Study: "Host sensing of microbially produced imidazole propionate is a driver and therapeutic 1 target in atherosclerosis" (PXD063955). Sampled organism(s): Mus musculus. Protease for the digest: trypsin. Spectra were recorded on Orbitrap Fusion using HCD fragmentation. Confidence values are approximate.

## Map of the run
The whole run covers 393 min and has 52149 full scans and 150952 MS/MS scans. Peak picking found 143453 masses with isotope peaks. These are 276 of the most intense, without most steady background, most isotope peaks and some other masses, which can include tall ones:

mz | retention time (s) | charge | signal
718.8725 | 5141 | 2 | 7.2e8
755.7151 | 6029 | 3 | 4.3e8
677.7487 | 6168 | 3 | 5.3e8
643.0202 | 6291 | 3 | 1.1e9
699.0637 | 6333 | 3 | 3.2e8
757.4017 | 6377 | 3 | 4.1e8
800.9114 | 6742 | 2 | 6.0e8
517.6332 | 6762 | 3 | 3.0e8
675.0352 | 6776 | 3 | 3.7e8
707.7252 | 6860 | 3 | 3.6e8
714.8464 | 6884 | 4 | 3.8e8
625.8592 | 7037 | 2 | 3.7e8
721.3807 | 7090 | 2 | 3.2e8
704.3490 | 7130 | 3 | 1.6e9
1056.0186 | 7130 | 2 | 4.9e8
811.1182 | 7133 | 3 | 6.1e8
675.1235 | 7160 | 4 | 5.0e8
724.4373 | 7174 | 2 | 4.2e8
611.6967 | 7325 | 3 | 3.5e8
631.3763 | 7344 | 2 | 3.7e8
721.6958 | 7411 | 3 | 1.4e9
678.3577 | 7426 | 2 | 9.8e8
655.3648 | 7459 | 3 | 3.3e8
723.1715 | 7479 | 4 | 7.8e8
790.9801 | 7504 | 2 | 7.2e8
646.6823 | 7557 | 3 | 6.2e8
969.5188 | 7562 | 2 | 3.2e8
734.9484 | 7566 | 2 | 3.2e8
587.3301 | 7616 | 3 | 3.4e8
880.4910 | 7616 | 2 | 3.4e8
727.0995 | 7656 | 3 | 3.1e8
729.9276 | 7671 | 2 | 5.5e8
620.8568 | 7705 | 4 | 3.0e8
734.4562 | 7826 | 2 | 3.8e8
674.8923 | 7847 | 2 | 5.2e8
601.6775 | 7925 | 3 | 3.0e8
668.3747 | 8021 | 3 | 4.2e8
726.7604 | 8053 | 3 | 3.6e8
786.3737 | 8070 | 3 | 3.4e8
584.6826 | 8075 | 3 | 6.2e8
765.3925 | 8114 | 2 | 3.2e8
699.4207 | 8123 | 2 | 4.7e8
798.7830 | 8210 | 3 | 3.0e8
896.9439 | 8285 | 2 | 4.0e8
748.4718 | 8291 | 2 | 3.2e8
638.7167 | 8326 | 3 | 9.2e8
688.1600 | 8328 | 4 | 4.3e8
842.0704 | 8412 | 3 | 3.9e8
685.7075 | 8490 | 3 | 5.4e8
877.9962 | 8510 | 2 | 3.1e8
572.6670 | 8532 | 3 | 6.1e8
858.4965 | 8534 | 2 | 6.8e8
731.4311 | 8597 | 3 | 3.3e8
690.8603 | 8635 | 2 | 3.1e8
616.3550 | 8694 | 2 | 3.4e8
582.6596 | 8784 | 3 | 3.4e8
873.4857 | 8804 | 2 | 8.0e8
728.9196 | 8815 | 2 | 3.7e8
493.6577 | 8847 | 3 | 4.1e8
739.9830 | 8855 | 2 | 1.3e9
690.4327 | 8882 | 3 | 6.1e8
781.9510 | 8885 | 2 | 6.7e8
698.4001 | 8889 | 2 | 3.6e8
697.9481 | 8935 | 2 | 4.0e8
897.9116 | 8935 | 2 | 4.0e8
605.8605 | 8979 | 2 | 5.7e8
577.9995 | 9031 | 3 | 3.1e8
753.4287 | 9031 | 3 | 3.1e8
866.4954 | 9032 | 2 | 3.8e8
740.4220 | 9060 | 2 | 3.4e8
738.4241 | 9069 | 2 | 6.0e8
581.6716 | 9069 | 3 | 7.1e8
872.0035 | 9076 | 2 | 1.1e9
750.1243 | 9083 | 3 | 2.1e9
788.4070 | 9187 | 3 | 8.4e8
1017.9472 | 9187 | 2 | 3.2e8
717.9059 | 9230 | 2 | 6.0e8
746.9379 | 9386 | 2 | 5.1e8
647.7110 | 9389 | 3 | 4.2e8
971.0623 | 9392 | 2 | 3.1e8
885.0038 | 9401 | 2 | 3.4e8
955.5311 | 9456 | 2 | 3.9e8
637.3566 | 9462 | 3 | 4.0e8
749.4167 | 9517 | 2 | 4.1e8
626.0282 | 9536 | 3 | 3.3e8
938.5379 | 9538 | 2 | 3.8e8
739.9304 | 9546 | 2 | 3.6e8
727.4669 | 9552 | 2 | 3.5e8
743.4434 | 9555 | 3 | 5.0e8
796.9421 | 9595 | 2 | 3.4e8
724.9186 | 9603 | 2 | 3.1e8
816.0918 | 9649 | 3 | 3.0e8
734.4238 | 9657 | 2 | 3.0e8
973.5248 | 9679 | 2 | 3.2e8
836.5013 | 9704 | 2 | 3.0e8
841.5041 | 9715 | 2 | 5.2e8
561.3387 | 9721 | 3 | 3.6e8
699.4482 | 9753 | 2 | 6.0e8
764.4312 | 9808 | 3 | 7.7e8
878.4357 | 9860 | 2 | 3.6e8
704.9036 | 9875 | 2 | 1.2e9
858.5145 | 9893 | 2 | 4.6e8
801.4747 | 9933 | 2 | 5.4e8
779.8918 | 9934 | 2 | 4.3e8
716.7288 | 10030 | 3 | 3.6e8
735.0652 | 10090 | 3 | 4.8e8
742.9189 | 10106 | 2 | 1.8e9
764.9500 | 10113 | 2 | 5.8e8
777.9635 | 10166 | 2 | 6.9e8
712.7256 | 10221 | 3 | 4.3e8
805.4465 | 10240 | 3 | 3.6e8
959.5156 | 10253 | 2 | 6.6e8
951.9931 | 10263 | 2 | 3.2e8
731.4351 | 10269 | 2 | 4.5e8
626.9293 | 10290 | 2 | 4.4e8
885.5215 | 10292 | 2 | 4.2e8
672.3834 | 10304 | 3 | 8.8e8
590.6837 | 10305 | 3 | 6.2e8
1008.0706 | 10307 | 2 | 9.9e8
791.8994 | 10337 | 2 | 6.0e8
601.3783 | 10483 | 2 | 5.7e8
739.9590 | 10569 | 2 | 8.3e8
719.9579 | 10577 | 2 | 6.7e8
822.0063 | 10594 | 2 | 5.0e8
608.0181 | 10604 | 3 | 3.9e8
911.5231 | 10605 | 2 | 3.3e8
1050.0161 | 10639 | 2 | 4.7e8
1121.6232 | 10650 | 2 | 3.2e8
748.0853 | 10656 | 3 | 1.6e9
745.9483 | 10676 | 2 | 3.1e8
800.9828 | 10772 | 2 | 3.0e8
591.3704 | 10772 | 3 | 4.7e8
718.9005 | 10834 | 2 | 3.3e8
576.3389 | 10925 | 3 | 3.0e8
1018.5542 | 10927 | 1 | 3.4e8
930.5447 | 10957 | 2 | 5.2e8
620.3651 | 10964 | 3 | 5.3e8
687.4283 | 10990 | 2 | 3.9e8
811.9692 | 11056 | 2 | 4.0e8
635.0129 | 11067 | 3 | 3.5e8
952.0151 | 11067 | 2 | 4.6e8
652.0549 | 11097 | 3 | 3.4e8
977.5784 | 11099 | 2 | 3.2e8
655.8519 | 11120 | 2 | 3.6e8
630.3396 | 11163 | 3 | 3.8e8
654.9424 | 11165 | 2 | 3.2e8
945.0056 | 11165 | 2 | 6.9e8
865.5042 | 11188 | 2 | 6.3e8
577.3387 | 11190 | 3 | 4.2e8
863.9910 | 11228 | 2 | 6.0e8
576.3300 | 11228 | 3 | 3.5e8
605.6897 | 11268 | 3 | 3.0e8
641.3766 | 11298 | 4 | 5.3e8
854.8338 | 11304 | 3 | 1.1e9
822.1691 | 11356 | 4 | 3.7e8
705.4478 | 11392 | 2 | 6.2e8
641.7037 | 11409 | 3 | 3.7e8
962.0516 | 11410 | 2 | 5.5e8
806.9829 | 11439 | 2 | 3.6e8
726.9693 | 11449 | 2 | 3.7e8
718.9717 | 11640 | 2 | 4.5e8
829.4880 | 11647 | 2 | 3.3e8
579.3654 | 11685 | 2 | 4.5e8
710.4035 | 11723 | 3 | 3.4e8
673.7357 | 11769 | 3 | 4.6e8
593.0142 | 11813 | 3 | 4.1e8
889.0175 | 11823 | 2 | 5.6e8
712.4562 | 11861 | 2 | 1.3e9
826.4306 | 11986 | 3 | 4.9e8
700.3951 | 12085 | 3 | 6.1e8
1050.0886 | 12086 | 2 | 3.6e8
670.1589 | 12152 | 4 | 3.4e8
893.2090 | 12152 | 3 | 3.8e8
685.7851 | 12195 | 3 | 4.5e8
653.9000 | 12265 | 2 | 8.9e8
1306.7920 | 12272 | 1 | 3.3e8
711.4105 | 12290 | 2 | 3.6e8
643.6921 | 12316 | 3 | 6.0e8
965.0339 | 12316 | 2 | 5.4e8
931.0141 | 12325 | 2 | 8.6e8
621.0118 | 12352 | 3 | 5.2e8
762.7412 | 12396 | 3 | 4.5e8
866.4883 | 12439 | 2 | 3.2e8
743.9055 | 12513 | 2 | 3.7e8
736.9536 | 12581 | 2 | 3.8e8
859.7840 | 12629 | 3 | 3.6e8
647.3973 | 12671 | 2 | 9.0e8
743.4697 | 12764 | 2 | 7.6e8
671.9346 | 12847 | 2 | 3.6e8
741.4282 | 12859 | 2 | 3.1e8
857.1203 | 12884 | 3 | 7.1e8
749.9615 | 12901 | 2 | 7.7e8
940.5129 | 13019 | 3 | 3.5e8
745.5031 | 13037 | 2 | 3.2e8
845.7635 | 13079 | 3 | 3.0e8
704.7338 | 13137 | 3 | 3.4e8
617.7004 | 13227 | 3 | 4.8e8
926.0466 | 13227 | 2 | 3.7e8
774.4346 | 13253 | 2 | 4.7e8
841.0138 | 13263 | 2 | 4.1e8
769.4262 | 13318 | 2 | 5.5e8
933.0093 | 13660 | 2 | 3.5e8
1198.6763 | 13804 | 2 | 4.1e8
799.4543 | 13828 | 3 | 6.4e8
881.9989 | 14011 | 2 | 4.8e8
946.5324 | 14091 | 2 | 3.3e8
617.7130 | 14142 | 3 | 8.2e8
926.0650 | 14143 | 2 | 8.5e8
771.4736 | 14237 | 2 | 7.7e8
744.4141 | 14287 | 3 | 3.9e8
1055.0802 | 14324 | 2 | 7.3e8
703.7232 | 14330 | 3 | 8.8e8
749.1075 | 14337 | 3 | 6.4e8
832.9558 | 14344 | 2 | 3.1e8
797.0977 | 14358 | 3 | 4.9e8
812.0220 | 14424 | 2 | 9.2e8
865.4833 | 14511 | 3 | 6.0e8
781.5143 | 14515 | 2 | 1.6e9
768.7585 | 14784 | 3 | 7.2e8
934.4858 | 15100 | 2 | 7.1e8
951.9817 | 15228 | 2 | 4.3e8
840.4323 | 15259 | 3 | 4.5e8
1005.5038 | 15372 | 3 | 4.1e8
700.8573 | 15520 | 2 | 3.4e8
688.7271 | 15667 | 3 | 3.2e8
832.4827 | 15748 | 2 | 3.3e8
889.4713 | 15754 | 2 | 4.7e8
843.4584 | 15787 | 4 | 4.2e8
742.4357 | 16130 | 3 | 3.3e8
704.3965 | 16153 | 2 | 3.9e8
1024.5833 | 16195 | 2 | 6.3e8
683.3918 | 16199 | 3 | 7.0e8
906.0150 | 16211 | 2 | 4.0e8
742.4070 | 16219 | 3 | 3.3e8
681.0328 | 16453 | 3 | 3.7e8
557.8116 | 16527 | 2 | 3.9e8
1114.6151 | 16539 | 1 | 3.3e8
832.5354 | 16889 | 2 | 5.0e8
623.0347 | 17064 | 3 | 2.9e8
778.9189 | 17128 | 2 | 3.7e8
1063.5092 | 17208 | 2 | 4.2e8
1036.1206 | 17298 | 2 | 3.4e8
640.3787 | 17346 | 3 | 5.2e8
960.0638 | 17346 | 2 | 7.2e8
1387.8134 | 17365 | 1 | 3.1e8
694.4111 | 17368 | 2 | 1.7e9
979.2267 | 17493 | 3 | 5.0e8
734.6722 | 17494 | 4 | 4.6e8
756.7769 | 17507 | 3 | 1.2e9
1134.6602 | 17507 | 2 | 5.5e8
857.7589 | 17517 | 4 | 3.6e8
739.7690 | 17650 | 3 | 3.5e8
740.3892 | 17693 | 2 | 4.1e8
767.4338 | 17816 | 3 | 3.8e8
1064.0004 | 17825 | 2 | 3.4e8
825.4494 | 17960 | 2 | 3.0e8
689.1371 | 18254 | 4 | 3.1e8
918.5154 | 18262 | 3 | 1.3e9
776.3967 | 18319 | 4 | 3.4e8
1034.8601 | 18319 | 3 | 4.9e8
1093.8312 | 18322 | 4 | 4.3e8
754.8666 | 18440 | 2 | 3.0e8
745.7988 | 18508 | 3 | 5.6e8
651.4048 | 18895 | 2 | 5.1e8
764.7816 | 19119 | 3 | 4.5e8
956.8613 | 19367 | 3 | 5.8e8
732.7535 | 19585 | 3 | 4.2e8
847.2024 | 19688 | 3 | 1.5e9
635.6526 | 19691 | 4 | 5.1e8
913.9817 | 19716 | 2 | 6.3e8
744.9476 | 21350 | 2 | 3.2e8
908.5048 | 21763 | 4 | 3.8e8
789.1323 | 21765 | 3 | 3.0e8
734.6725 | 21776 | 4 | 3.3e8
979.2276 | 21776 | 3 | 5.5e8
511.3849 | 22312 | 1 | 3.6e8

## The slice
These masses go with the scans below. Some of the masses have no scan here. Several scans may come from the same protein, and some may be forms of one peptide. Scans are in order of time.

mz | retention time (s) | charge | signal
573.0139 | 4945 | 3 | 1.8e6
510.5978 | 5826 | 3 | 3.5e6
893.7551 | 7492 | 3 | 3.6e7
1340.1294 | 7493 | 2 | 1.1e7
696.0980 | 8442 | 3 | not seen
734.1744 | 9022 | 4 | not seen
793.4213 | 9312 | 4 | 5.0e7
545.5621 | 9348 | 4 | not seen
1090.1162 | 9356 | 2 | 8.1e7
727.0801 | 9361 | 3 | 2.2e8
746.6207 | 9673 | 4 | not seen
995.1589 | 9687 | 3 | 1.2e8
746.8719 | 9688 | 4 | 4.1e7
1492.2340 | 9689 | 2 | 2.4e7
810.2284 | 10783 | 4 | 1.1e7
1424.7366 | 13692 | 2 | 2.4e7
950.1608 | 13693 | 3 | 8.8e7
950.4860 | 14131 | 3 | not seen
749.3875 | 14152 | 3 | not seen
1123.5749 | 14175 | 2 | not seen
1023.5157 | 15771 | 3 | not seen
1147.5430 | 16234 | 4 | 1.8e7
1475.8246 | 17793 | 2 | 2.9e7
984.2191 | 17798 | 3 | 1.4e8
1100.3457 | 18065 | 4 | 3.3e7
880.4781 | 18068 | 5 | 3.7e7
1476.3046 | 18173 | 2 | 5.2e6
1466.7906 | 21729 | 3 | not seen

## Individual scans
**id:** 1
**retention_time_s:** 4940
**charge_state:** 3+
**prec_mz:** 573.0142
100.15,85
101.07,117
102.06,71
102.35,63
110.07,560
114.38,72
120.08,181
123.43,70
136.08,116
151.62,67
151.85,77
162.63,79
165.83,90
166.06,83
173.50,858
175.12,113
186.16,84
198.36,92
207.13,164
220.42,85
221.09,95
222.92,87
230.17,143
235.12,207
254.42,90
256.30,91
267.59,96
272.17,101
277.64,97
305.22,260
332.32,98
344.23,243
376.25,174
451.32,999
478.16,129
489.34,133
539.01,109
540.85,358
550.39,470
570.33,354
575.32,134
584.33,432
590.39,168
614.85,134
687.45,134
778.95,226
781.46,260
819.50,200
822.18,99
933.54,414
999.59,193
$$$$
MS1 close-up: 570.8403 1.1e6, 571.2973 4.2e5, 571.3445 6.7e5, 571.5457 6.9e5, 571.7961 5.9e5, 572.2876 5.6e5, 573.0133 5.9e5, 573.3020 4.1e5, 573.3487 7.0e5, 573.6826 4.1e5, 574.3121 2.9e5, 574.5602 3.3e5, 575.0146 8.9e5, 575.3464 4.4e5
Fragment ions: 451.32 [y(1)]; 550.39 [y(2)]; 687.45 [y(3)]; 344.23 [y(3)²⁺]; 999.59 [y(7)]; 614.85 [y(9)²⁺]; 376.25 [b(1)]; 489.34 [b(2)]; 590.39 [b(3)]; 819.50 [b(5)]; 933.54 [b(7)]; 584.33 [b(9)²⁺]; 575.32 [b(9)-H2O²⁺]; 207.13 [internal PH-CO]; 235.12 [internal PH]; 101.07 [imm. Q]; 110.07 [imm. H]; 305.22 [cleaved tag]
Proposed peptide: (tmtpro)-ALTQTGGPHVK(tmtpro)
Posterior probability: 99%

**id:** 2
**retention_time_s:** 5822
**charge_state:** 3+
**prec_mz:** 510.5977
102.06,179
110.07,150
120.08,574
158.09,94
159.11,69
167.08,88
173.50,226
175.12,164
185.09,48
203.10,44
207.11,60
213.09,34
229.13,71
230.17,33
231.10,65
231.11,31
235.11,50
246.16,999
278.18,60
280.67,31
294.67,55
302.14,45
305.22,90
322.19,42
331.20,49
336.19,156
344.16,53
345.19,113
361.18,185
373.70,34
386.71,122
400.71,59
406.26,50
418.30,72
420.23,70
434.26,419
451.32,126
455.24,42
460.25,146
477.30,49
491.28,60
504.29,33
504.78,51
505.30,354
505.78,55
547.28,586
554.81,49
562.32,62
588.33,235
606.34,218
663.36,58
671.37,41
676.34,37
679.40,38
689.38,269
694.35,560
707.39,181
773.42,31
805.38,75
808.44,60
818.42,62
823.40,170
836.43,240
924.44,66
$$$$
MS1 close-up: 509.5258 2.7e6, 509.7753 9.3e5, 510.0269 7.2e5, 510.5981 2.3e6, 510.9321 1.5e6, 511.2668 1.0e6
Fragment ions: 175.12 [y(1)]; 246.16 [y(2)]; 361.18 [y(3)]; 460.25 [y(4)]; 547.28 [y(5)]; 694.35 [y(6)]; 823.40 [y(7)]; 924.44 [y(8)]; 434.26 [b(1)]; 505.30 [b(2)]; 606.34 [b(3)]; 707.39 [b(4)]; 836.43 [b(5)]; 158.09 [y(1)-NH3]; 229.13 [y(2)-NH3]; 344.16 [y(3)-NH3]; 676.34 [y(6)-H2O]; 805.38 [y(7)-H2O]; 588.33 [b(3)-H2O]; 689.38 [b(4)-H2O]; 818.42 [b(5)-H2O]; 406.26 [a(1)]; 477.30 [a(2)]; 679.40 [a(4)]; 808.44 [a(5)]; 185.09 [internal TT-H2O]; 203.10 [internal TT]; 207.11 [internal FS-CO]; 213.09 [internal TE-H2O]; 231.10 [internal TE]; 235.11 [internal FS]; 302.14 [internal SVD]; 102.06 [imm. E]; 120.08 [imm. F]; 305.22 [cleaved tag]
Proposed peptide: (tmtpro)-EATTEFSVDAR
Posterior probability: 99%

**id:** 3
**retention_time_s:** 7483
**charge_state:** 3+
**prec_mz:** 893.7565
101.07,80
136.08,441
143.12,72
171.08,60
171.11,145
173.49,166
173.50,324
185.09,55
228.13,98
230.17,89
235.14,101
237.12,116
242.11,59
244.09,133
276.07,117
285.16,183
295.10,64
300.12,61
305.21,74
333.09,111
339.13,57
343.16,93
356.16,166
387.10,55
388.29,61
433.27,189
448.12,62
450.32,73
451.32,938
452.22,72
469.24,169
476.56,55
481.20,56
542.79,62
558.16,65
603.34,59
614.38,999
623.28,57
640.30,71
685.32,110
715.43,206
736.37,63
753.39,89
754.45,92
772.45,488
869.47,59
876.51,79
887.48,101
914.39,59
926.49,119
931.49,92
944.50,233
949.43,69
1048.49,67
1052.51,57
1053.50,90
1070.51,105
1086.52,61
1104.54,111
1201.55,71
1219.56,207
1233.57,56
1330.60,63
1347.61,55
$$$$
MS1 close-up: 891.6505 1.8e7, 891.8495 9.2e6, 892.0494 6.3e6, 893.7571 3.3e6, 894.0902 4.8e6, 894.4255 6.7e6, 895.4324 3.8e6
Fragment ions: 451.32 [y(1)]; 614.38 [y(2)]; 715.43 [y(3)]; 772.45 [y(4)]; 887.48 [y(5)]; 944.50 [y(6)]; 1104.54 [y(7)]; 1219.56 [y(8)]; 1347.61 [y(9)]; 171.11 [b(2)]; 285.16 [b(3)]; 469.24 [b(5)]; 640.30 [b(7)]; 753.39 [b(8)]; 1070.51 [b(11)]; 1233.57 [b(12)]; 754.45 [y(4)-H2O]; 869.47 [y(5)-H2O]; 926.49 [y(6)-H2O]; 1086.52 [y(7)-H2O]; 1201.55 [y(8)-H2O]; 1330.60 [y(9)-NH3]; 452.22 [b(5)-NH3]; 623.28 [b(7)-NH3]; 736.37 [b(8)-NH3]; 1052.51 [b(11)-H2O]; 1053.50 [b(11)-NH3]; 143.12 [a(2)]; 185.09 [internal PS]; 228.13 [internal NL]; 242.11 [internal PSG]; 244.09 [internal QD]; 276.07 [internal DC(cam)]; 333.09 [internal DC(cam)G]; 343.16 [internal VQD]; 356.16 [internal NPSG]; 448.12 [internal DC(cam)GD]; 481.20 [internal TDTY]; 101.07 [imm. Q]; 136.08 [imm. Y]; 305.21 [cleaved tag]
Proposed peptide: VANPSGNLTDTYVQDC(cam)GDGTYK(tmtpro)
Posterior probability: 99%

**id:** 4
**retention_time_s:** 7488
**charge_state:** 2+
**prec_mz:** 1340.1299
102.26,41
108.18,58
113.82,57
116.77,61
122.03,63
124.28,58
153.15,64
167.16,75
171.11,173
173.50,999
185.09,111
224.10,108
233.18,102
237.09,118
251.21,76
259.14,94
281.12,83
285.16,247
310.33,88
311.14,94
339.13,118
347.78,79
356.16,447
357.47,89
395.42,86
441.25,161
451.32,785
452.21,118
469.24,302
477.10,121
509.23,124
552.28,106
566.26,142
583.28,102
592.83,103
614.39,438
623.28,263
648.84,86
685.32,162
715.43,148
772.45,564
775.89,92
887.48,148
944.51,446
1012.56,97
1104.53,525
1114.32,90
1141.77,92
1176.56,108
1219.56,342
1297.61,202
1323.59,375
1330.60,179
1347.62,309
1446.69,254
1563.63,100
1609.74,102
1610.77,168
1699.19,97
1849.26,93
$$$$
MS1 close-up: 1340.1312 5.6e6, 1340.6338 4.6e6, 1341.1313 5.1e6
The same neutral mass as scan 3, in a different charge state and at about the same time. Shared peaks include scan 3's y(2), y(3), y(4), y(5), y(6), y(7), y(8) and y(9).
Fragment ions: 451.32 [y(1)]; 614.39 [y(2)]; 715.43 [y(3)]; 772.45 [y(4)]; 887.48 [y(5)]; 944.51 [y(6)]; 1104.53 [y(7)]; 1219.56 [y(8)]; 1347.62 [y(9)]; 1446.69 [y(10)]; 1609.74 [y(11)]; 171.11 [b(2)]; 285.16 [b(3)]; 469.24 [b(5)]; 1330.60 [y(9)-NH3]; 452.21 [b(5)-NH3]; 509.23 [b(6)-NH3]; 623.28 [b(7)-NH3]; 441.25 [a(5)]; 185.09 [internal PS]; 356.16 [internal NPSG]
Proposed peptide: VANPSGNLTDTYVQDC(cam)GDGTYK(tmtpro)
Posterior probability: 98%

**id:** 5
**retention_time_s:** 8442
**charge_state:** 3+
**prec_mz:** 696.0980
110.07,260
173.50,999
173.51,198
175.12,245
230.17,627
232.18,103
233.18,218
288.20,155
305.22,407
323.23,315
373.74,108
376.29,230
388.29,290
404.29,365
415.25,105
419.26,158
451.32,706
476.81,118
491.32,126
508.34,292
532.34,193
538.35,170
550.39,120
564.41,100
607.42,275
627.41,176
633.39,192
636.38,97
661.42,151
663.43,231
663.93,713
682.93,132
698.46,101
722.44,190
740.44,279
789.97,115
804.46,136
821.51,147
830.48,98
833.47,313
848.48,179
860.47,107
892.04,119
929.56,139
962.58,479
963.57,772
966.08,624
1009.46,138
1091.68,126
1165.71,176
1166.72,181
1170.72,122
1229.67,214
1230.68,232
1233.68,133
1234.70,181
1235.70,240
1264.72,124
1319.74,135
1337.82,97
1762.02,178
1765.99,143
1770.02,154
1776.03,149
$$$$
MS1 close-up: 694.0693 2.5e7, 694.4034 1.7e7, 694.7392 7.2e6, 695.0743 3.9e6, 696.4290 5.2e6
Fragment ions: 451.32 [y(1)]; 508.34 [y(2)]; 607.42 [y(3)]; 722.44 [y(4)]; 821.51 [y(5)]; 627.41 [y(6)²⁺]; 404.29 [b(1)]; 491.32 [b(2)]; 661.42 [b(4)]; 833.47 [b(6)]; 633.39 [b(7)²⁺]; 682.93 [b(8)²⁺]; 740.44 [b(9)²⁺]; 789.97 [b(10)²⁺]; 376.29 [a(1)]; 305.22 [cleaved tag]
Proposed peptide: (tmtpro)-VSGLGDK(tmtpro)VDVGK(tmtpro)
Posterior probability: 99%

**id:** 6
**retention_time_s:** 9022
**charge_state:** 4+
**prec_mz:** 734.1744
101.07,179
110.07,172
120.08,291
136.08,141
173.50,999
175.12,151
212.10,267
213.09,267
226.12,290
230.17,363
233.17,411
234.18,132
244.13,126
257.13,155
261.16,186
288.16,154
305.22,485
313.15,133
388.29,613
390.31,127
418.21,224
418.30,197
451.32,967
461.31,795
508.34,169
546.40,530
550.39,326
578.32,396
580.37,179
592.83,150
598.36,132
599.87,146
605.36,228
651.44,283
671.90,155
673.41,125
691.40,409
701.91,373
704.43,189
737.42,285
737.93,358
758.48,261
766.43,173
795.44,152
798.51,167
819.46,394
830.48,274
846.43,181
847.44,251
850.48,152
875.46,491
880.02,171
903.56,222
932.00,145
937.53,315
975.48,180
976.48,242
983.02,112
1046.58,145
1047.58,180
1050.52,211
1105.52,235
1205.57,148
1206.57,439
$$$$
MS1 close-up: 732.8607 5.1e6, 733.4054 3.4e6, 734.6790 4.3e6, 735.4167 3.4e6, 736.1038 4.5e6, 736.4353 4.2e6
Fragment ions: 451.32 [y(1)]; 550.39 [y(2)]; 651.44 [y(3)]; 798.51 [y(4)]; 830.48 [y(9)²⁺]; 880.02 [y(10)²⁺]; 937.53 [y(11)²⁺]; 244.13 [b(3)]; 795.44 [b(17)³⁺]; 226.12 [b(3)-H2O]; 101.07 [imm. Q]; 120.08 [imm. F]; 305.22 [cleaved tag]
Proposed peptide: VSGLGDK(tmtpro)VDVGK(tmtpro)DQEFTVK(tmtpro)
Posterior probability: 90%

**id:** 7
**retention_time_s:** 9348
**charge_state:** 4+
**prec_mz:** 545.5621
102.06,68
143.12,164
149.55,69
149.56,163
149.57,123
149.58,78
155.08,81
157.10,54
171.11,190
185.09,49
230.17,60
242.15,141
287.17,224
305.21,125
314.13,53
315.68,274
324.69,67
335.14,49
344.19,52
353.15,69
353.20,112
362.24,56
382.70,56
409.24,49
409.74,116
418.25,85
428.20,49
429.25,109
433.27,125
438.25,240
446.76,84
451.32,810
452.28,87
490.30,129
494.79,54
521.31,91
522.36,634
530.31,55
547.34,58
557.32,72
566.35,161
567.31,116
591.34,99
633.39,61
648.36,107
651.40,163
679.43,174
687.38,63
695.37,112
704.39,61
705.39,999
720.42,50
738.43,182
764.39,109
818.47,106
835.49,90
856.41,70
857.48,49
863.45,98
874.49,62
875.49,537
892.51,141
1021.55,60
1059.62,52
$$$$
Fragment ions: 451.32 [y(1)]; 522.36 [y(2)]; 651.40 [y(3)]; 738.43 [y(4)]; 835.49 [y(5)]; 418.25 [y(5)²⁺]; 892.51 [y(6)]; 446.76 [y(6)²⁺]; 1021.55 [y(7)]; 362.24 [b(1)]; 433.27 [b(2)]; 490.30 [b(3)]; 591.34 [b(4)]; 648.36 [b(5)]; 705.39 [b(6)]; 818.47 [b(7)]; 875.49 [b(8)]; 1059.62 [b(10)]; 633.39 [y(3)-H2O]; 720.42 [y(4)-H2O]; 409.24 [y(5)-H2O²⁺]; 874.49 [y(6)-H2O]; 687.38 [b(6)-H2O]; 857.48 [b(8)-H2O]; 143.12 [internal GL-CO]; 155.08 [internal GP]; 157.10 [internal PS-CO]; 171.11 [internal GL]; 185.09 [internal PS]; 242.15 [internal GLA]; 314.13 [internal PSE]; 102.06 [imm. E]; 305.21 [cleaved tag]
Proposed peptide: (tmtpro)-GAGTGGLGLAVEGPSEAK(tmtpro)
Posterior probability: 99%

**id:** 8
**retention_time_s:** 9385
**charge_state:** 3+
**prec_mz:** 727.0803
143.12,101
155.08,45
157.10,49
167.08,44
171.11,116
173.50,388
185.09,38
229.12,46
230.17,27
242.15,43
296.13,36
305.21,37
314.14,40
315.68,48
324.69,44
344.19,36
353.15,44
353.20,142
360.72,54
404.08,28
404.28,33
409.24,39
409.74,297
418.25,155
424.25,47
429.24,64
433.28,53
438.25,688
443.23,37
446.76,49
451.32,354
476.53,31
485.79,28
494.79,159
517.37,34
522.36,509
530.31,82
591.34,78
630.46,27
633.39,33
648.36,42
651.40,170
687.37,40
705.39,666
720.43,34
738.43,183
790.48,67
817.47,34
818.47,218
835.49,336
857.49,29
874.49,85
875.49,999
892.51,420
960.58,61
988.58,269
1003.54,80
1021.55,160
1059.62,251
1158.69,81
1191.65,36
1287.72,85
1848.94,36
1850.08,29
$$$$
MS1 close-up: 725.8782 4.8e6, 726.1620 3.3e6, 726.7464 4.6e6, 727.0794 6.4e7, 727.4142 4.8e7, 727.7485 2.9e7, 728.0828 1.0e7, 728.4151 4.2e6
Same neutral mass as scan 7, in a different charge state. Recurring here: scan 7's y(2), y(3), y(4), y(5), y(5)²⁺, y(6), y(6)²⁺ and y(7).
Fragment ions: 451.32 [y(1)]; 522.36 [y(2)]; 651.40 [y(3)]; 738.43 [y(4)]; 835.49 [y(5)]; 418.25 [y(5)²⁺]; 892.51 [y(6)]; 446.76 [y(6)²⁺]; 1021.55 [y(7)]; 1191.65 [y(9)]; 433.28 [b(2)]; 591.34 [b(4)]; 648.36 [b(5)]; 705.39 [b(6)]; 818.47 [b(7)]; 875.49 [b(8)]; 988.58 [b(9)]; 1059.62 [b(10)]; 1158.69 [b(11)]; 1287.72 [b(12)]; 633.39 [y(3)-H2O]; 720.43 [y(4)-H2O]; 360.72 [y(4)-H2O²⁺]; 817.47 [y(5)-H2O]; 409.24 [y(5)-H2O²⁺]; 874.49 [y(6)-H2O]; 1003.54 [y(7)-H2O]; 687.37 [b(6)-H2O]; 790.48 [a(7)]; 960.58 [a(9)]; 143.12 [internal GL-CO]; 155.08 [internal GP]; 157.10 [internal PS-CO]; 167.08 [internal PS-H2O]; 171.11 [internal GL]; 185.09 [internal PS]; 229.12 [internal VE]; 242.15 [internal GLA]; 296.13 [internal PSE-H2O]; 314.14 [internal PSE]; 305.21 [cleaved tag]
Proposed peptide: (tmtpro)-GAGTGGLGLAVEGPSEAK(tmtpro)
Posterior probability: 99%

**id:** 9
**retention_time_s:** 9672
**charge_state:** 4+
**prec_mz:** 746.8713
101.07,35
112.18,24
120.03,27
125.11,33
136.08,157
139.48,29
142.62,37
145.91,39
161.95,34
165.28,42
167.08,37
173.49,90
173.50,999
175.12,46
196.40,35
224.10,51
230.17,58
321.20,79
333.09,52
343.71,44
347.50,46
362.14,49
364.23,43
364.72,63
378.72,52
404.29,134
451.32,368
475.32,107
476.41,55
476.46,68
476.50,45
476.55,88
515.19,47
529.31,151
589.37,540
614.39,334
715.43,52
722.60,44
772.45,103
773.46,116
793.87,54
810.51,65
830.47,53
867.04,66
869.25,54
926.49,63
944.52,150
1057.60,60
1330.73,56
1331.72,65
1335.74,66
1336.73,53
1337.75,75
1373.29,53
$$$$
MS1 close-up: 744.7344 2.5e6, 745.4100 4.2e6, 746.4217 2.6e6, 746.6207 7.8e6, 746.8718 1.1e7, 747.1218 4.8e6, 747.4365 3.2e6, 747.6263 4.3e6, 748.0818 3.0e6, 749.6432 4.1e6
Fragment ions: 451.32 [y(1)]; 614.39 [y(2)]; 715.43 [y(3)]; 772.45 [y(4)]; 404.29 [b(1)]; 475.32 [b(2)]; 589.37 [b(3)]; 773.46 [b(5)]; 830.47 [b(6)]; 944.52 [b(7)]; 1057.60 [b(8)]; 926.49 [y(6)-H2O]; 333.09 [internal DC(cam)G]; 101.07 [imm. Q]; 136.08 [imm. Y]
Proposed peptide: (tmtpro)-VANPSGNLTDTYVQDC(cam)GDGTYK(tmtpro) via the M+1 peak
Posterior probability: 98%

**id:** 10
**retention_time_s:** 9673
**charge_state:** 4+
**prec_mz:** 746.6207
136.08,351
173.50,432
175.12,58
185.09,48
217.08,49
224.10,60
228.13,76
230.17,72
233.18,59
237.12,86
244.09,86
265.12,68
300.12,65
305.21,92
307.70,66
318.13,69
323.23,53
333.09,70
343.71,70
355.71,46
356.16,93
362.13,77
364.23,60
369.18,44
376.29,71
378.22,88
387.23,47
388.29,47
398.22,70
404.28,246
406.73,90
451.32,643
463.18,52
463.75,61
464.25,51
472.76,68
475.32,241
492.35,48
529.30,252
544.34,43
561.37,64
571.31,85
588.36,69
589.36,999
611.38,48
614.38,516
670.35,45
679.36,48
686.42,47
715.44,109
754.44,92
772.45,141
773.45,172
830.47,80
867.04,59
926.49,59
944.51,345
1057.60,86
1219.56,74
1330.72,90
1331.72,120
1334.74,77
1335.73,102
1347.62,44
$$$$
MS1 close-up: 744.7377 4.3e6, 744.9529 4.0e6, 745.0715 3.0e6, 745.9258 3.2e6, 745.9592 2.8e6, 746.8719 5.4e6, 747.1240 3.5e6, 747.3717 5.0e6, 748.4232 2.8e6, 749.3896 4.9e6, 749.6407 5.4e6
Relative to scan 3, the neutral mass is about 304.21 Da heavier. The peaks in common include that scan's y(1), y(2), y(3), y(4), y(8) and y(9). Moved by the same mass: that scan's b(2) to 475.32, b(3) to 589.36, b(5) to 773.45, b(7) to 944.51, b(8) to 1057.60.
Fragment ions: 451.32 [y(1)]; 614.38 [y(2)]; 307.70 [y(2)²⁺]; 715.44 [y(3)]; 772.45 [y(4)]; 1219.56 [y(8)]; 1347.62 [y(9)]; 404.28 [b(1)]; 475.32 [b(2)]; 589.36 [b(3)]; 686.42 [b(4)]; 773.45 [b(5)]; 830.47 [b(6)]; 944.51 [b(7)]; 1057.60 [b(8)]; 754.44 [y(4)-H2O]; 463.75 [y(6)-H2O²⁺]; 376.29 [a(1)]; 561.37 [a(3)]; 185.09 [internal PS]; 217.08 [internal TD]; 228.13 [internal NL]; 237.12 [internal TY-CO]; 244.09 [internal QD]; 265.12 [internal TY]; 300.12 [internal TDT-H2O]; 318.13 [internal TDT]; 333.09 [internal DC(cam)G]; 356.16 [internal NPSG]; 136.08 [imm. Y]; 305.21 [cleaved tag]
Proposed peptide: (tmtpro)-VANPSGNLTDTYVQDC(cam)GDGTYK(tmtpro)
Posterior probability: 99%

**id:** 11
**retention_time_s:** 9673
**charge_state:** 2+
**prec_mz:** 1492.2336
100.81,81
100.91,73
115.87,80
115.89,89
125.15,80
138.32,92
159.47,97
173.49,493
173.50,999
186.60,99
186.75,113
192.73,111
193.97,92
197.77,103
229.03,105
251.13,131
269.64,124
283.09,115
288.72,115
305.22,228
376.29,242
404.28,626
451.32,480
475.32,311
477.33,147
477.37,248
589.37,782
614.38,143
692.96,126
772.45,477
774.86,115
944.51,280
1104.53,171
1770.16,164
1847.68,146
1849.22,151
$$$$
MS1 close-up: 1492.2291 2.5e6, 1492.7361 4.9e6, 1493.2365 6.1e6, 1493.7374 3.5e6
The same neutral mass as scan 10, at another charge and at about the same time. Recurring here: that scan's b(1), b(2), b(3), b(7), y(1), y(2) and y(4).
Fragment ions: 451.32 [y(1)]; 614.38 [y(2)]; 772.45 [y(4)]; 1104.53 [y(7)]; 404.28 [b(1)]; 475.32 [b(2)]; 589.37 [b(3)]; 944.51 [b(7)]; 376.29 [a(1)]; 305.22 [cleaved tag]
Proposed peptide: (tmtpro)-VANPSGNLTDTYVQDC(cam)GDGTYK(tmtpro)
Posterior probability: 90%

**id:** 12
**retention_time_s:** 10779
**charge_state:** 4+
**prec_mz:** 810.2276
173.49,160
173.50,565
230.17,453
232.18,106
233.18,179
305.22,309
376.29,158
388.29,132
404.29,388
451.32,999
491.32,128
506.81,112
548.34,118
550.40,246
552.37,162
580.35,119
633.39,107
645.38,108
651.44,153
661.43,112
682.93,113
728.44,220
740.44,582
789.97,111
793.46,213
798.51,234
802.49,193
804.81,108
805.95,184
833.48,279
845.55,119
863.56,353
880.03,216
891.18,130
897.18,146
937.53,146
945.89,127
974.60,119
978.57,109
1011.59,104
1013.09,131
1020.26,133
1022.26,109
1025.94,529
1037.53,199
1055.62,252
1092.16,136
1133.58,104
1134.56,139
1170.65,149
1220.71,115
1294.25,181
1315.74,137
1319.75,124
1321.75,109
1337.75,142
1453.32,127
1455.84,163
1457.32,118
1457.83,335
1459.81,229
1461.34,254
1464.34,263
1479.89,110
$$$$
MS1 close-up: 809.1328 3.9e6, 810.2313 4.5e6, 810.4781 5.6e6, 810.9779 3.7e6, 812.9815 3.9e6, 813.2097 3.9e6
Against scan 6, the neutral mass is about 304.21 Da heavier. Recurring here: scan 6's y(1), y(2), y(3), y(4), y(10)²⁺ and y(11)²⁺. Moved by the same mass: scan 6's b(3) to 548.34.
Fragment ions: 451.32 [y(1)]; 550.40 [y(2)]; 651.44 [y(3)]; 798.51 [y(4)]; 1055.62 [y(6)]; 1170.65 [y(7)]; 880.03 [y(10)²⁺]; 937.53 [y(11)²⁺]; 802.49 [y(13)³⁺]; 404.29 [b(1)]; 491.32 [b(2)]; 548.34 [b(3)]; 661.43 [b(4)]; 833.48 [b(6)]; 633.39 [b(7)²⁺]; 682.93 [b(8)²⁺]; 1479.89 [b(9)]; 740.44 [b(9)²⁺]; 789.97 [b(10)²⁺]; 1092.16 [b(13)²⁺]; 728.44 [b(13)³⁺]; 1220.71 [b(15)²⁺]; 1294.25 [b(16)²⁺]; 793.46 [y(8)-NH3²⁺]; 978.57 [y(12)-NH3²⁺]; 376.29 [a(1)]; 305.22 [cleaved tag]
Proposed peptide: (tmtpro)-VSGLGDK(tmtpro)VDVGK(tmtpro)DQEFTVK(tmtpro)
Posterior probability: 99%

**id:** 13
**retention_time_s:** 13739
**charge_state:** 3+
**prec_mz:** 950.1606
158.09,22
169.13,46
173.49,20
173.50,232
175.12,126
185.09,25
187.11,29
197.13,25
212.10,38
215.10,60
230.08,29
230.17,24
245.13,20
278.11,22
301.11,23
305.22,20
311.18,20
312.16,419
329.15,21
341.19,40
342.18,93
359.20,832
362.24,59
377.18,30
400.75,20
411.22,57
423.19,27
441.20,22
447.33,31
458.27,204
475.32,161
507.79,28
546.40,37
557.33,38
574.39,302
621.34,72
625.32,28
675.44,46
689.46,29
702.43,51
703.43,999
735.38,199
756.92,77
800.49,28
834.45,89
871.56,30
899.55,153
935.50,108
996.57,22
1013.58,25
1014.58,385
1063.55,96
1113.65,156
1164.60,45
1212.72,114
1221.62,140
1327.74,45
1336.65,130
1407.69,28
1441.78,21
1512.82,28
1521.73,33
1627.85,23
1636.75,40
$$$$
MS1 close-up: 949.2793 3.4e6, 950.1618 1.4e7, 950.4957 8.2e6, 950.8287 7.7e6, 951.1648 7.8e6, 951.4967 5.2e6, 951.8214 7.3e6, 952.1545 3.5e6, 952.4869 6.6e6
Fragment ions: 175.12 [y(1)]; 359.20 [y(3)]; 458.27 [y(4)]; 621.34 [y(5)]; 735.38 [y(6)]; 834.45 [y(7)]; 935.50 [y(8)]; 1063.55 [y(9)]; 1164.60 [y(10)]; 1221.62 [y(11)]; 1336.65 [y(12)]; 1407.69 [y(13)]; 1521.73 [y(14)]; 1636.75 [y(15)]; 362.24 [b(1)]; 475.32 [b(2)]; 574.39 [b(3)]; 703.43 [b(4)]; 800.49 [b(5)]; 899.55 [b(6)]; 1014.58 [b(7)]; 1113.65 [b(8)]; 1212.72 [b(9)]; 1327.74 [b(10)]; 1441.78 [b(11)]; 1512.82 [b(12)]; 1627.85 [b(13)]; 158.09 [y(1)-NH3]; 245.13 [y(2)-NH3]; 341.19 [y(3)-H2O]; 342.18 [y(3)-NH3]; 996.57 [b(7)-H2O]; 447.33 [a(2)]; 546.40 [a(3)]; 675.44 [a(4)]; 871.56 [a(6)]; 169.13 [internal PV-CO]; 185.09 [internal PS]; 187.11 [internal VD-CO]; 197.13 [internal PV]; 215.10 [internal VD]; 230.08 [internal DN]; 278.11 [internal NY]; 301.11 [internal DNA]; 312.16 [internal PVD]; 329.15 [internal VDN]; 377.18 [internal VNY]; 411.22 [internal PVDV]; 441.20 [internal EPVD]; 625.32 [internal PVDVVD]; 305.22 [cleaved tag]
Proposed peptide: (tmtpro)-GLVEPVDVVDNADGTQTVNYVPSR
Posterior probability: 99%

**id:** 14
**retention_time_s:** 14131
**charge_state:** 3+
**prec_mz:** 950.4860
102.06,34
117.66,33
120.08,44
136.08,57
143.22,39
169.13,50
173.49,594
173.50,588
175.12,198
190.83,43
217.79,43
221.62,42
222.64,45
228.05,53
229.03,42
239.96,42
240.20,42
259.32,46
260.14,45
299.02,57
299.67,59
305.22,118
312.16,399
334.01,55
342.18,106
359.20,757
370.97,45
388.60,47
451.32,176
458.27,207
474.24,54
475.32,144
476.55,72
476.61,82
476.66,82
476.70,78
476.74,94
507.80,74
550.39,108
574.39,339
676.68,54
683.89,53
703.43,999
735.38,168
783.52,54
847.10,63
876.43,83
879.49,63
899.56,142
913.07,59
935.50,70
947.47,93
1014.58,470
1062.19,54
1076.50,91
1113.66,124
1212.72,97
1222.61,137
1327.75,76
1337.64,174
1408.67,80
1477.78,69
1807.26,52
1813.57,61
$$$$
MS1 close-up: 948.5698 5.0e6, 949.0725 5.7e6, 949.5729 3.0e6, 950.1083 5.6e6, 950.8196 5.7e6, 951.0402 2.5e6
Against scan 13, the neutral mass is about 0.98 Da heavier. The peaks in common include that scan's b(8), b(9), b(10), y(1), y(3), y(4), y(6) and y(8). Moved by the same mass: scan 13's y(11) to 1222.61, y(12) to 1337.64, y(13) to 1408.67.
Fragment ions: 175.12 [y(1)]; 359.20 [y(3)]; 458.27 [y(4)]; 735.38 [y(6)]; 935.50 [y(8)]; 1222.61 [y(11)]; 1337.64 [y(12)]; 1408.67 [y(13)]; 475.32 [b(2)]; 574.39 [b(3)]; 703.43 [b(4)]; 899.56 [b(6)]; 1014.58 [b(7)]; 1113.66 [b(8)]; 1212.72 [b(9)]; 1327.75 [b(10)]; 342.18 [y(3)-NH3]; 312.16 [internal PVD]; 102.06 [imm. E]; 136.08 [imm. Y]; 305.22 [cleaved tag]
Proposed peptide: (tmtpro)-GLVEPVDVVDNADGTQ(deam)TVNYVPSR
Posterior probability: 95%

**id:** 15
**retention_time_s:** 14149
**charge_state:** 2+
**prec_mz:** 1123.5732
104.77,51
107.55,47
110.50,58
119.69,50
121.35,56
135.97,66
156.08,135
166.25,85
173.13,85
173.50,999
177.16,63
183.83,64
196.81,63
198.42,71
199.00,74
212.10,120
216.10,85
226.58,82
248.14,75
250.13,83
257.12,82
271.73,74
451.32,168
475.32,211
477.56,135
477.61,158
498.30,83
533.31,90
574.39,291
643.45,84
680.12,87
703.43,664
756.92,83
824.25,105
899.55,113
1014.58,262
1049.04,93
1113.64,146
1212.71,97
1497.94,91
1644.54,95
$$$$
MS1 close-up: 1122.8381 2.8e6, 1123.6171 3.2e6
Relative to scan 13, this peptide measures about 602.33 Da lighter. Recurring here: scan 13's b(2), b(3), b(4), b(6), b(7), b(8) and b(9).
Fragment ions: 475.32 [b(2)]; 574.39 [b(3)]; 703.43 [b(4)]; 899.55 [b(6)]; 1014.58 [b(7)]; 1113.64 [b(8)]; 1212.71 [b(9)]
Proposed peptide: (tmtpro)-GLVEPVDVVDNADGTQTVN
Posterior probability: 90%

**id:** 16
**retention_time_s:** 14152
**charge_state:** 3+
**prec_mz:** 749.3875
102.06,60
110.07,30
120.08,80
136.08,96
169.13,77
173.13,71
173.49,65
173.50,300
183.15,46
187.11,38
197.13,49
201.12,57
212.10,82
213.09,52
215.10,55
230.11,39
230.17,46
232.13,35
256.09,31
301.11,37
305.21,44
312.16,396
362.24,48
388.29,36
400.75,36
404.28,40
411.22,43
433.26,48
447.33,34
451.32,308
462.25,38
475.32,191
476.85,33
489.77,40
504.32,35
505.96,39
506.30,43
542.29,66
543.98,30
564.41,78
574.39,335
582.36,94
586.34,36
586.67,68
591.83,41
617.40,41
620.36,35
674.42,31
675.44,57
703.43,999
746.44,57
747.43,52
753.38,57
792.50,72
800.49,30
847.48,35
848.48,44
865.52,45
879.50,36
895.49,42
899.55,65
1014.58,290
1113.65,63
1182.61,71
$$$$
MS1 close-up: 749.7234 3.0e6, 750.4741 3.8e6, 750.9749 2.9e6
Same neutral mass as scan 15, in a different charge state and at about the same time. Recurring here: scan 15's b(2), b(3), b(4), b(6), b(7) and b(8).
Fragment ions: 232.13 [y(2)]; 362.24 [b(1)]; 475.32 [b(2)]; 574.39 [b(3)]; 703.43 [b(4)]; 800.49 [b(5)]; 899.55 [b(6)]; 1014.58 [b(7)]; 1113.65 [b(8)]; 215.10 [y(2)-NH3]; 447.33 [a(2)]; 675.44 [a(4)]; 301.11 [internal DNA]; 312.16 [internal PVD]; 411.22 [internal PVDV]; 102.06 [imm. E]; 305.21 [cleaved tag]
Proposed peptide: (tmtpro)-GLVEPVDVVDNADGTQTVN
Posterior probability: 99%

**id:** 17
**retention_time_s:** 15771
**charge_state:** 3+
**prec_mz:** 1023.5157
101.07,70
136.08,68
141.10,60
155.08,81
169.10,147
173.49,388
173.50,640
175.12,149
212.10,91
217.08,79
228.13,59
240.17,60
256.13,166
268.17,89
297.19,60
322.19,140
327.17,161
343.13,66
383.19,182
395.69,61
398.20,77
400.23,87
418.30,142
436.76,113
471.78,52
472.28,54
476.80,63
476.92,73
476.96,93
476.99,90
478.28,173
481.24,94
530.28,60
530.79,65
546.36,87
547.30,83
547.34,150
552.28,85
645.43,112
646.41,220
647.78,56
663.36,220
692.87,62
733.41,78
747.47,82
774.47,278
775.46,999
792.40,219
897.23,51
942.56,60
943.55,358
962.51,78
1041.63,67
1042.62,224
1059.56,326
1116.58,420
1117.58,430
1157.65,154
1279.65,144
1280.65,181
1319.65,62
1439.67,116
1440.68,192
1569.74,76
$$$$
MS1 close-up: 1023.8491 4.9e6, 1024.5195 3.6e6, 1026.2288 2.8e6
Fragment ions: 175.12 [y(1)]; 322.19 [y(2)]; 478.28 [y(4)]; 663.36 [y(6)]; 792.40 [y(7)]; 962.51 [y(9)]; 1059.56 [y(10)]; 530.28 [y(10)²⁺]; 1116.58 [y(11)]; 1279.65 [y(12)]; 1439.67 [y(13)]; 418.30 [b(1)]; 547.34 [b(2)]; 646.41 [b(3)]; 775.46 [b(4)]; 943.55 [b(6)]; 1042.62 [b(7)]; 1157.65 [b(8)]; 141.10 [internal PA-CO]; 155.08 [internal GP]; 169.10 [internal PA]; 212.10 [internal GPG]; 217.08 [internal DT]; 228.13 [internal VQ]; 268.17 [internal PAV]; 383.19 [internal PAVD]; 101.07 [imm. Q]; 136.08 [imm. Y]; 530.79 [y(10)²⁺ isotope]; 1117.58 [y(11) isotope]; 1280.65 [y(12) isotope]; 1440.68 [y(13) isotope]
Proposed peptide: (tmtpro)-LQ(deam)VEPAVDTSGVQC(cam)YGPGIEGQGVFR
Posterior probability: 98%

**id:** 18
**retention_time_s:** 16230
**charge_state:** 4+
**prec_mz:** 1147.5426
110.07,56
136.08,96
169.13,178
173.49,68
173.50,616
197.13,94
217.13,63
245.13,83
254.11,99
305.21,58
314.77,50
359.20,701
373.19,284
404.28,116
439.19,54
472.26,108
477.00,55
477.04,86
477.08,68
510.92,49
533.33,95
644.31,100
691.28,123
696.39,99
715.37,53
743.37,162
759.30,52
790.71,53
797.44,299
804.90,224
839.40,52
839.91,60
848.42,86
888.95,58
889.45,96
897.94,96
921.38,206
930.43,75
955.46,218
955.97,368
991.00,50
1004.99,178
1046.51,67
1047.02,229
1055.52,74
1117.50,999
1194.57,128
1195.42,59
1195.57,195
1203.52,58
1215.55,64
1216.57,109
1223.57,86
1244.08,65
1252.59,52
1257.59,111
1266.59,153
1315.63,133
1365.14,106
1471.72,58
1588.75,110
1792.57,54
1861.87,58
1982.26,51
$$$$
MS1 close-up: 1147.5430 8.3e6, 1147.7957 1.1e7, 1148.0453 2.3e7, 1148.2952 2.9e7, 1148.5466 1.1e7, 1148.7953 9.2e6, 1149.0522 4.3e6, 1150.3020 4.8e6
Fragment ions: 359.20 [y(3)]; 691.28 [y(6)]; 921.38 [y(8)]; 1117.50 [y(10)]; 1216.57 [y(11)]; 1588.75 [y(14)]; 930.43 [y(17)²⁺]; 404.28 [b(1)]; 533.33 [b(2)]; 696.39 [b(3)]; 797.44 [b(4)]; 1315.63 [b(8)]; 1471.72 [b(10)]; 804.90 [b(11)²⁺]; 848.42 [b(12)²⁺]; 897.94 [b(13)²⁺]; 955.46 [b(14)²⁺]; 1004.99 [b(15)²⁺]; 1055.52 [b(16)²⁺]; 1194.57 [b(18)²⁺]; 1266.59 [b(20)²⁺]; 888.95 [b(13)-H2O²⁺]; 1046.51 [b(16)-H2O²⁺]; 1257.59 [b(20)-H2O²⁺]; 169.13 [internal PV-CO]; 197.13 [internal PV]; 217.13 [internal PF-CO]; 245.13 [internal PF]; 373.19 [internal PFQ]; 439.19 [internal HSVD]; 472.26 [internal PFQV]; 644.31 [internal PSSPFQ]; 110.07 [imm. H]; 136.08 [imm. Y]; 305.21 [cleaved tag]; 889.45 [b(13)-H2O²⁺ isotope]; 955.97 [b(14)²⁺ isotope]
Proposed peptide: (tmtpro)-VEYTPYEEGVHSVDVTYDGSPVPSSPFQVPVTEGC(cam)DPSR
Posterior probability: 99%

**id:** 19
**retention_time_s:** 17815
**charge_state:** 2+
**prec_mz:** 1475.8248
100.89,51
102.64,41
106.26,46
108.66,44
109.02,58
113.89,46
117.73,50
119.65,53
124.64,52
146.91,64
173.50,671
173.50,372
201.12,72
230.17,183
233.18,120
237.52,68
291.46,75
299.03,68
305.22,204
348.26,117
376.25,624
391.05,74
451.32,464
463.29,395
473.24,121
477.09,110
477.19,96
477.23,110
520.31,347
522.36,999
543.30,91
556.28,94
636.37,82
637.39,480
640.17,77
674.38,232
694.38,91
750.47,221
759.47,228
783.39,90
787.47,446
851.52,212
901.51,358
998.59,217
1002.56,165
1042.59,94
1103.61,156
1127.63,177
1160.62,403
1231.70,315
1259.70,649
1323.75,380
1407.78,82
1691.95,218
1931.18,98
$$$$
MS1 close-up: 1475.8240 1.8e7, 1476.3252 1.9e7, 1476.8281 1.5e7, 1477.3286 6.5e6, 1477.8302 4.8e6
Fragment ions: 451.32 [y(1)]; 522.36 [y(2)]; 637.39 [y(3)]; 750.47 [y(4)]; 851.52 [y(5)]; 998.59 [y(6)]; 1127.63 [y(7)]; 1323.75 [y(9)]; 1691.95 [y(13)]; 376.25 [b(1)]; 463.29 [b(2)]; 520.31 [b(3)]; 674.38 [b(5)]; 787.47 [b(6)]; 901.51 [b(7)]; 1002.56 [b(8)]; 1103.61 [b(9)]; 1160.62 [b(10)]; 1259.70 [b(11)]; 348.26 [a(1)]; 759.47 [a(6)]; 1231.70 [a(11)]; 473.24 [internal PVEF]; 305.22 [cleaved tag]
Proposed peptide: (tmtpro)-ASGPGLNTTGVPASLPVEFTIDAK(tmtpro)
Posterior probability: 99%

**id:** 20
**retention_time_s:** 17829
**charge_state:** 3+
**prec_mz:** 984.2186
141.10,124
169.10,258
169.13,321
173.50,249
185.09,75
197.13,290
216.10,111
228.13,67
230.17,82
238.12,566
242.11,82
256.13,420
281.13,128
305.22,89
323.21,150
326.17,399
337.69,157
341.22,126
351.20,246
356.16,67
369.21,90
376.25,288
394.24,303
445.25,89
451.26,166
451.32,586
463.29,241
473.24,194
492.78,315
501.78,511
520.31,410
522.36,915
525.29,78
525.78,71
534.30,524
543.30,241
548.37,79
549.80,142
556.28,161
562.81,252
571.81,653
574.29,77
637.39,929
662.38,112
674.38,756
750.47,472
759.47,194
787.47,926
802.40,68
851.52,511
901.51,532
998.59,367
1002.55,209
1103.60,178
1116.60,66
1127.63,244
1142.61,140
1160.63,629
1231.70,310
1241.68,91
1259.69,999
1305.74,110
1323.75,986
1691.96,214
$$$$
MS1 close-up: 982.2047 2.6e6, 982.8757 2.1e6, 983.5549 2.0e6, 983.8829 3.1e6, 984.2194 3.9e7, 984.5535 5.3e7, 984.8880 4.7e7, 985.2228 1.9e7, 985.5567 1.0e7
The same neutral mass as scan 19, in a different charge state and at about the same time. Shared peaks include that scan's y(2), y(3), y(4), y(5), y(6), y(7), y(9) and y(13).
Fragment ions: 451.32 [y(1)]; 522.36 [y(2)]; 637.39 [y(3)]; 750.47 [y(4)]; 851.52 [y(5)]; 998.59 [y(6)]; 1127.63 [y(7)]; 1323.75 [y(9)]; 662.38 [y(9)²⁺]; 1691.96 [y(13)]; 376.25 [b(1)]; 463.29 [b(2)]; 520.31 [b(3)]; 674.38 [b(5)]; 787.47 [b(6)]; 901.51 [b(7)]; 1002.55 [b(8)]; 1103.60 [b(9)]; 1160.63 [b(10)]; 1259.69 [b(11)]; 1305.74 [y(9)-H2O]; 1142.61 [b(10)-H2O]; 1241.68 [b(11)-H2O]; 759.47 [a(6)]; 1231.70 [a(11)]; 141.10 [internal PA-CO]; 169.10 [internal PA]; 169.13 [internal VP-CO]; 197.13 [internal VP]; 216.10 [internal NT]; 228.13 [internal LN]; 238.12 [internal PAS-H2O]; 242.11 [internal SGP]; 256.13 [internal PAS]; 326.17 [internal PVE]; 369.21 [internal PASL]; 473.24 [internal PVEF]; 574.29 [internal PVEFT]; 305.22 [cleaved tag]
Proposed peptide: (tmtpro)-ASGPGLNTTGVPASLPVEFTIDAK(tmtpro)
Posterior probability: 99%

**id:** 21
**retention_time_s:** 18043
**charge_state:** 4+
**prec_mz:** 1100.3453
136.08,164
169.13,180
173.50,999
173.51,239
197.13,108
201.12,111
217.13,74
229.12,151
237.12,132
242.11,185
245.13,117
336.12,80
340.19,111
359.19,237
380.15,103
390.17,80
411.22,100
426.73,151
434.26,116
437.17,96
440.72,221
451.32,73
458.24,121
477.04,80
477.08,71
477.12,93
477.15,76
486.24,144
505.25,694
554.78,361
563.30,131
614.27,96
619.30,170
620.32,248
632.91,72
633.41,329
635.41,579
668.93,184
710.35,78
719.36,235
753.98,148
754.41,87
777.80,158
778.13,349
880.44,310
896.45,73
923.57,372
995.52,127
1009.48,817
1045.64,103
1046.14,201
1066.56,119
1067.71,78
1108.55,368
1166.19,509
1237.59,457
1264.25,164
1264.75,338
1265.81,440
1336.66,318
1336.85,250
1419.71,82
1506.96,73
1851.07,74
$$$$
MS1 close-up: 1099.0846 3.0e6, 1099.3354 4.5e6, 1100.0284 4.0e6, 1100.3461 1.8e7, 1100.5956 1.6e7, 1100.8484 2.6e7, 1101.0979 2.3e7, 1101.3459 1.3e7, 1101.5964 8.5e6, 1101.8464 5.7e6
Fragment ions: 451.32 [y(1)]; 635.41 [y(3)]; 1067.71 [y(4)]; 1265.81 [y(6)]; 633.41 [y(6)²⁺]; 1336.85 [y(7)]; 668.93 [y(7)²⁺]; 1506.96 [y(9)]; 753.98 [y(9)²⁺]; 923.57 [y(12)²⁺]; 1045.64 [y(14)²⁺]; 1166.19 [y(17)²⁺]; 777.80 [y(17)³⁺]; 1264.25 [y(19)²⁺]; 434.26 [b(1)]; 563.30 [b(2)]; 620.32 [b(3)]; 880.44 [b(5)]; 1009.48 [b(6)]; 1108.55 [b(7)]; 1237.59 [b(8)]; 1336.66 [b(9)]; 1419.71 [b(10)-H2O]; 169.13 [internal VP-CO]; 197.13 [internal VP]; 201.12 [internal VT]; 217.13 [internal PF-CO]; 229.12 [internal EV]; 242.11 [internal PGS]; 245.13 [internal PF]; 336.12 [internal YDG]; 340.19 [internal PLE]; 380.15 [internal TYD]; 390.17 [internal PYE]; 411.22 [internal PLEA]; 437.17 [internal TYDG]; 486.24 [internal PGSPF]; 136.08 [imm. Y]; 778.13 [y(17)³⁺ isotope]; 1046.14 [y(14)²⁺ isotope]; 1264.75 [y(19)²⁺ isotope]
Proposed peptide: (tmtpro)-EEGPYEVEVTYDGVPVPGSPFPLEAVAPTK(tmtpro)PSK(tmtpro)
Posterior probability: 99%

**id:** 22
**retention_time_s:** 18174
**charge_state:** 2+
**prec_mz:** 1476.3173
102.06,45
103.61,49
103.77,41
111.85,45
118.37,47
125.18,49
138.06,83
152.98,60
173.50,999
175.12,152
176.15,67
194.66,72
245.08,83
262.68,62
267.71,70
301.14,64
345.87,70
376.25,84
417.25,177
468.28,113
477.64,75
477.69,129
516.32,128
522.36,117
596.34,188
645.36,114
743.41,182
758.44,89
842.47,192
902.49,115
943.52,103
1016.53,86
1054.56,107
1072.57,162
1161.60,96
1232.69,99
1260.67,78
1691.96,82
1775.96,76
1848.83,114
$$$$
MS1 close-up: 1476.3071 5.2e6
Against scan 19, the neutral mass is about 0.98 Da heavier. Recurring here: that scan's b(1), y(2) and y(13). Moved by the same mass: scan 19's b(7) to 902.49, b(10) to 1161.60, b(11) to 1260.67.
Fragment ions: 522.36 [y(2)]; 1691.96 [y(13)]; 376.25 [b(1)]; 902.49 [b(7)]; 1161.60 [b(10)]; 1260.67 [b(11)]; 102.06 [imm. E]
Proposed peptide: (tmtpro)-ASGPGLN(deam)TTGVPASLPVEFTIDAK(tmtpro)
Posterior probability: 55%

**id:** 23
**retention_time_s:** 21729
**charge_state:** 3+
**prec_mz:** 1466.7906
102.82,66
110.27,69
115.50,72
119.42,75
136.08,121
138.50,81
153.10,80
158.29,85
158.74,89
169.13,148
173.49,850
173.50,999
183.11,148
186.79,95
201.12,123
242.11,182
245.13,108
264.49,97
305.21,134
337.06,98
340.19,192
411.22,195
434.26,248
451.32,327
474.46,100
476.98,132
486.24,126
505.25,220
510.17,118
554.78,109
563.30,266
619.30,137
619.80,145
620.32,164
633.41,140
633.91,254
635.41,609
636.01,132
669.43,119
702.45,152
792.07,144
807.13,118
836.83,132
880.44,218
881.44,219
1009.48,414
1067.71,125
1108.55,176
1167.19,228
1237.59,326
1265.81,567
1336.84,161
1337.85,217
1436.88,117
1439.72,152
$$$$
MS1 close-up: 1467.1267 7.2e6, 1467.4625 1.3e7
The same neutral mass as scan 21, at another charge, but 61 min later. Recurring here: that scan's b(7), b(8), y(1), y(3), y(4), y(6), y(6)²⁺ and y(7).
Fragment ions: 451.32 [y(1)]; 635.41 [y(3)]; 1067.71 [y(4)]; 1265.81 [y(6)]; 633.41 [y(6)²⁺]; 1336.84 [y(7)]; 434.26 [b(1)]; 563.30 [b(2)]; 620.32 [b(3)]; 880.44 [b(5)]; 1009.48 [b(6)]; 1108.55 [b(7)]; 1237.59 [b(8)]; 242.11 [internal PGS]; 340.19 [internal PLE]; 411.22 [internal PLEA]; 486.24 [internal PGSPF]; 702.45 [internal APTK(tmtpro)]; 136.08 [imm. Y]; 305.21 [cleaved tag]; 881.44 [b(5) isotope]; 1337.85 [y(7) isotope]
Proposed peptide: (tmtpro)-EEGPYEVEVTYDGVPVPGSPFPLEAVAPTK(tmtpro)PSK(tmtpro)
Posterior probability: 90%

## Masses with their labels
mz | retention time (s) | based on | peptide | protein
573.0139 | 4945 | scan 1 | (tmtpro)-ALTQTGGPHVK(tmtpro) | Flna
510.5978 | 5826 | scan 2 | (tmtpro)-EATTEFSVDAR | Flna
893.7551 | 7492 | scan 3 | VANPSGNLTDTYVQDC(cam)GDGTYK(tmtpro) | Flna
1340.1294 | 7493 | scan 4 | VANPSGNLTDTYVQDC(cam)GDGTYK(tmtpro) | Flna
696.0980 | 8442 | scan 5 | (tmtpro)-VSGLGDK(tmtpro)VDVGK(tmtpro) | Flna
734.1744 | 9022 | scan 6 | VSGLGDK(tmtpro)VDVGK(tmtpro)DQEFTVK(tmtpro) | Flna
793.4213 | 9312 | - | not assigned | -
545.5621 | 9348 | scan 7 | (tmtpro)-GAGTGGLGLAVEGPSEAK(tmtpro) | Flna
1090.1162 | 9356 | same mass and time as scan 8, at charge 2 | (tmtpro)-GAGTGGLGLAVEGPSEAK(tmtpro) | Flna
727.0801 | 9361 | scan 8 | (tmtpro)-GAGTGGLGLAVEGPSEAK(tmtpro) | Flna
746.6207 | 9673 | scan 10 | (tmtpro)-VANPSGNLTDTYVQDC(cam)GDGTYK(tmtpro) | Flna
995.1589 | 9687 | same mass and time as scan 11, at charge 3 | (tmtpro)-VANPSGNLTDTYVQDC(cam)GDGTYK(tmtpro) | Flna
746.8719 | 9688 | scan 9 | (tmtpro)-VANPSGNLTDTYVQDC(cam)GDGTYK(tmtpro) via the M+1 peak | Flna
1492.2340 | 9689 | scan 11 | (tmtpro)-VANPSGNLTDTYVQDC(cam)GDGTYK(tmtpro) | Flna
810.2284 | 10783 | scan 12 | (tmtpro)-VSGLGDK(tmtpro)VDVGK(tmtpro)DQEFTVK(tmtpro) | Flna
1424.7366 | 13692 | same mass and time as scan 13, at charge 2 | (tmtpro)-GLVEPVDVVDNADGTQTVNYVPSR | Flna
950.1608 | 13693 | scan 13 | (tmtpro)-GLVEPVDVVDNADGTQTVNYVPSR | Flna
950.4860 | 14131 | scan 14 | (tmtpro)-GLVEPVDVVDNADGTQ(deam)TVNYVPSR | Flna
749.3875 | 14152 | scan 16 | (tmtpro)-GLVEPVDVVDNADGTQTVN | Flna
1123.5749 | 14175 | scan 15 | (tmtpro)-GLVEPVDVVDNADGTQTVN | Flna
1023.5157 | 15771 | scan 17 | (tmtpro)-LQ(deam)VEPAVDTSGVQC(cam)YGPGIEGQGVFR | Flna
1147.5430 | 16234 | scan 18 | (tmtpro)-VEYTPYEEGVHSVDVTYDGSPVPSSPFQVPVTEGC(cam)DPSR | Flna
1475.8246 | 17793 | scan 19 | (tmtpro)-ASGPGLNTTGVPASLPVEFTIDAK(tmtpro) | Flna
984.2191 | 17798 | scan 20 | (tmtpro)-ASGPGLNTTGVPASLPVEFTIDAK(tmtpro) | Flna
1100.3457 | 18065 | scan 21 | (tmtpro)-EEGPYEVEVTYDGVPVPGSPFPLEAVAPTK(tmtpro)PSK(tmtpro) | Flna
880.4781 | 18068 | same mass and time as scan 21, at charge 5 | (tmtpro)-EEGPYEVEVTYDGVPVPGSPFPLEAVAPTK(tmtpro)PSK(tmtpro) | Flna
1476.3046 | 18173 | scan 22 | (tmtpro)-ASGPGLN(deam)TTGVPASLPVEFTIDAK(tmtpro) (uncertain) | Flna, if the peptide is right
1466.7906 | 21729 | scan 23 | (tmtpro)-EEGPYEVEVTYDGVPVPGSPFPLEAVAPTK(tmtpro)PSK(tmtpro) | Flna

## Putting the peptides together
- Scans 1, 2, 3, 4, 5, 6, 7, 8, 9, 10, 11, 12, 13, 14, 15, 16, 17, 18, 19, 20, 21 and 23: 12 peptides of Filamin-A (Flna, Q8BTM8). These scans cover residues 976-994, 1037-1069, 1247-1294, 1297-1357, 1382-1399, 1492-1515 and 1550-1573 of its 2647 residues. Scan 22 may belong here too.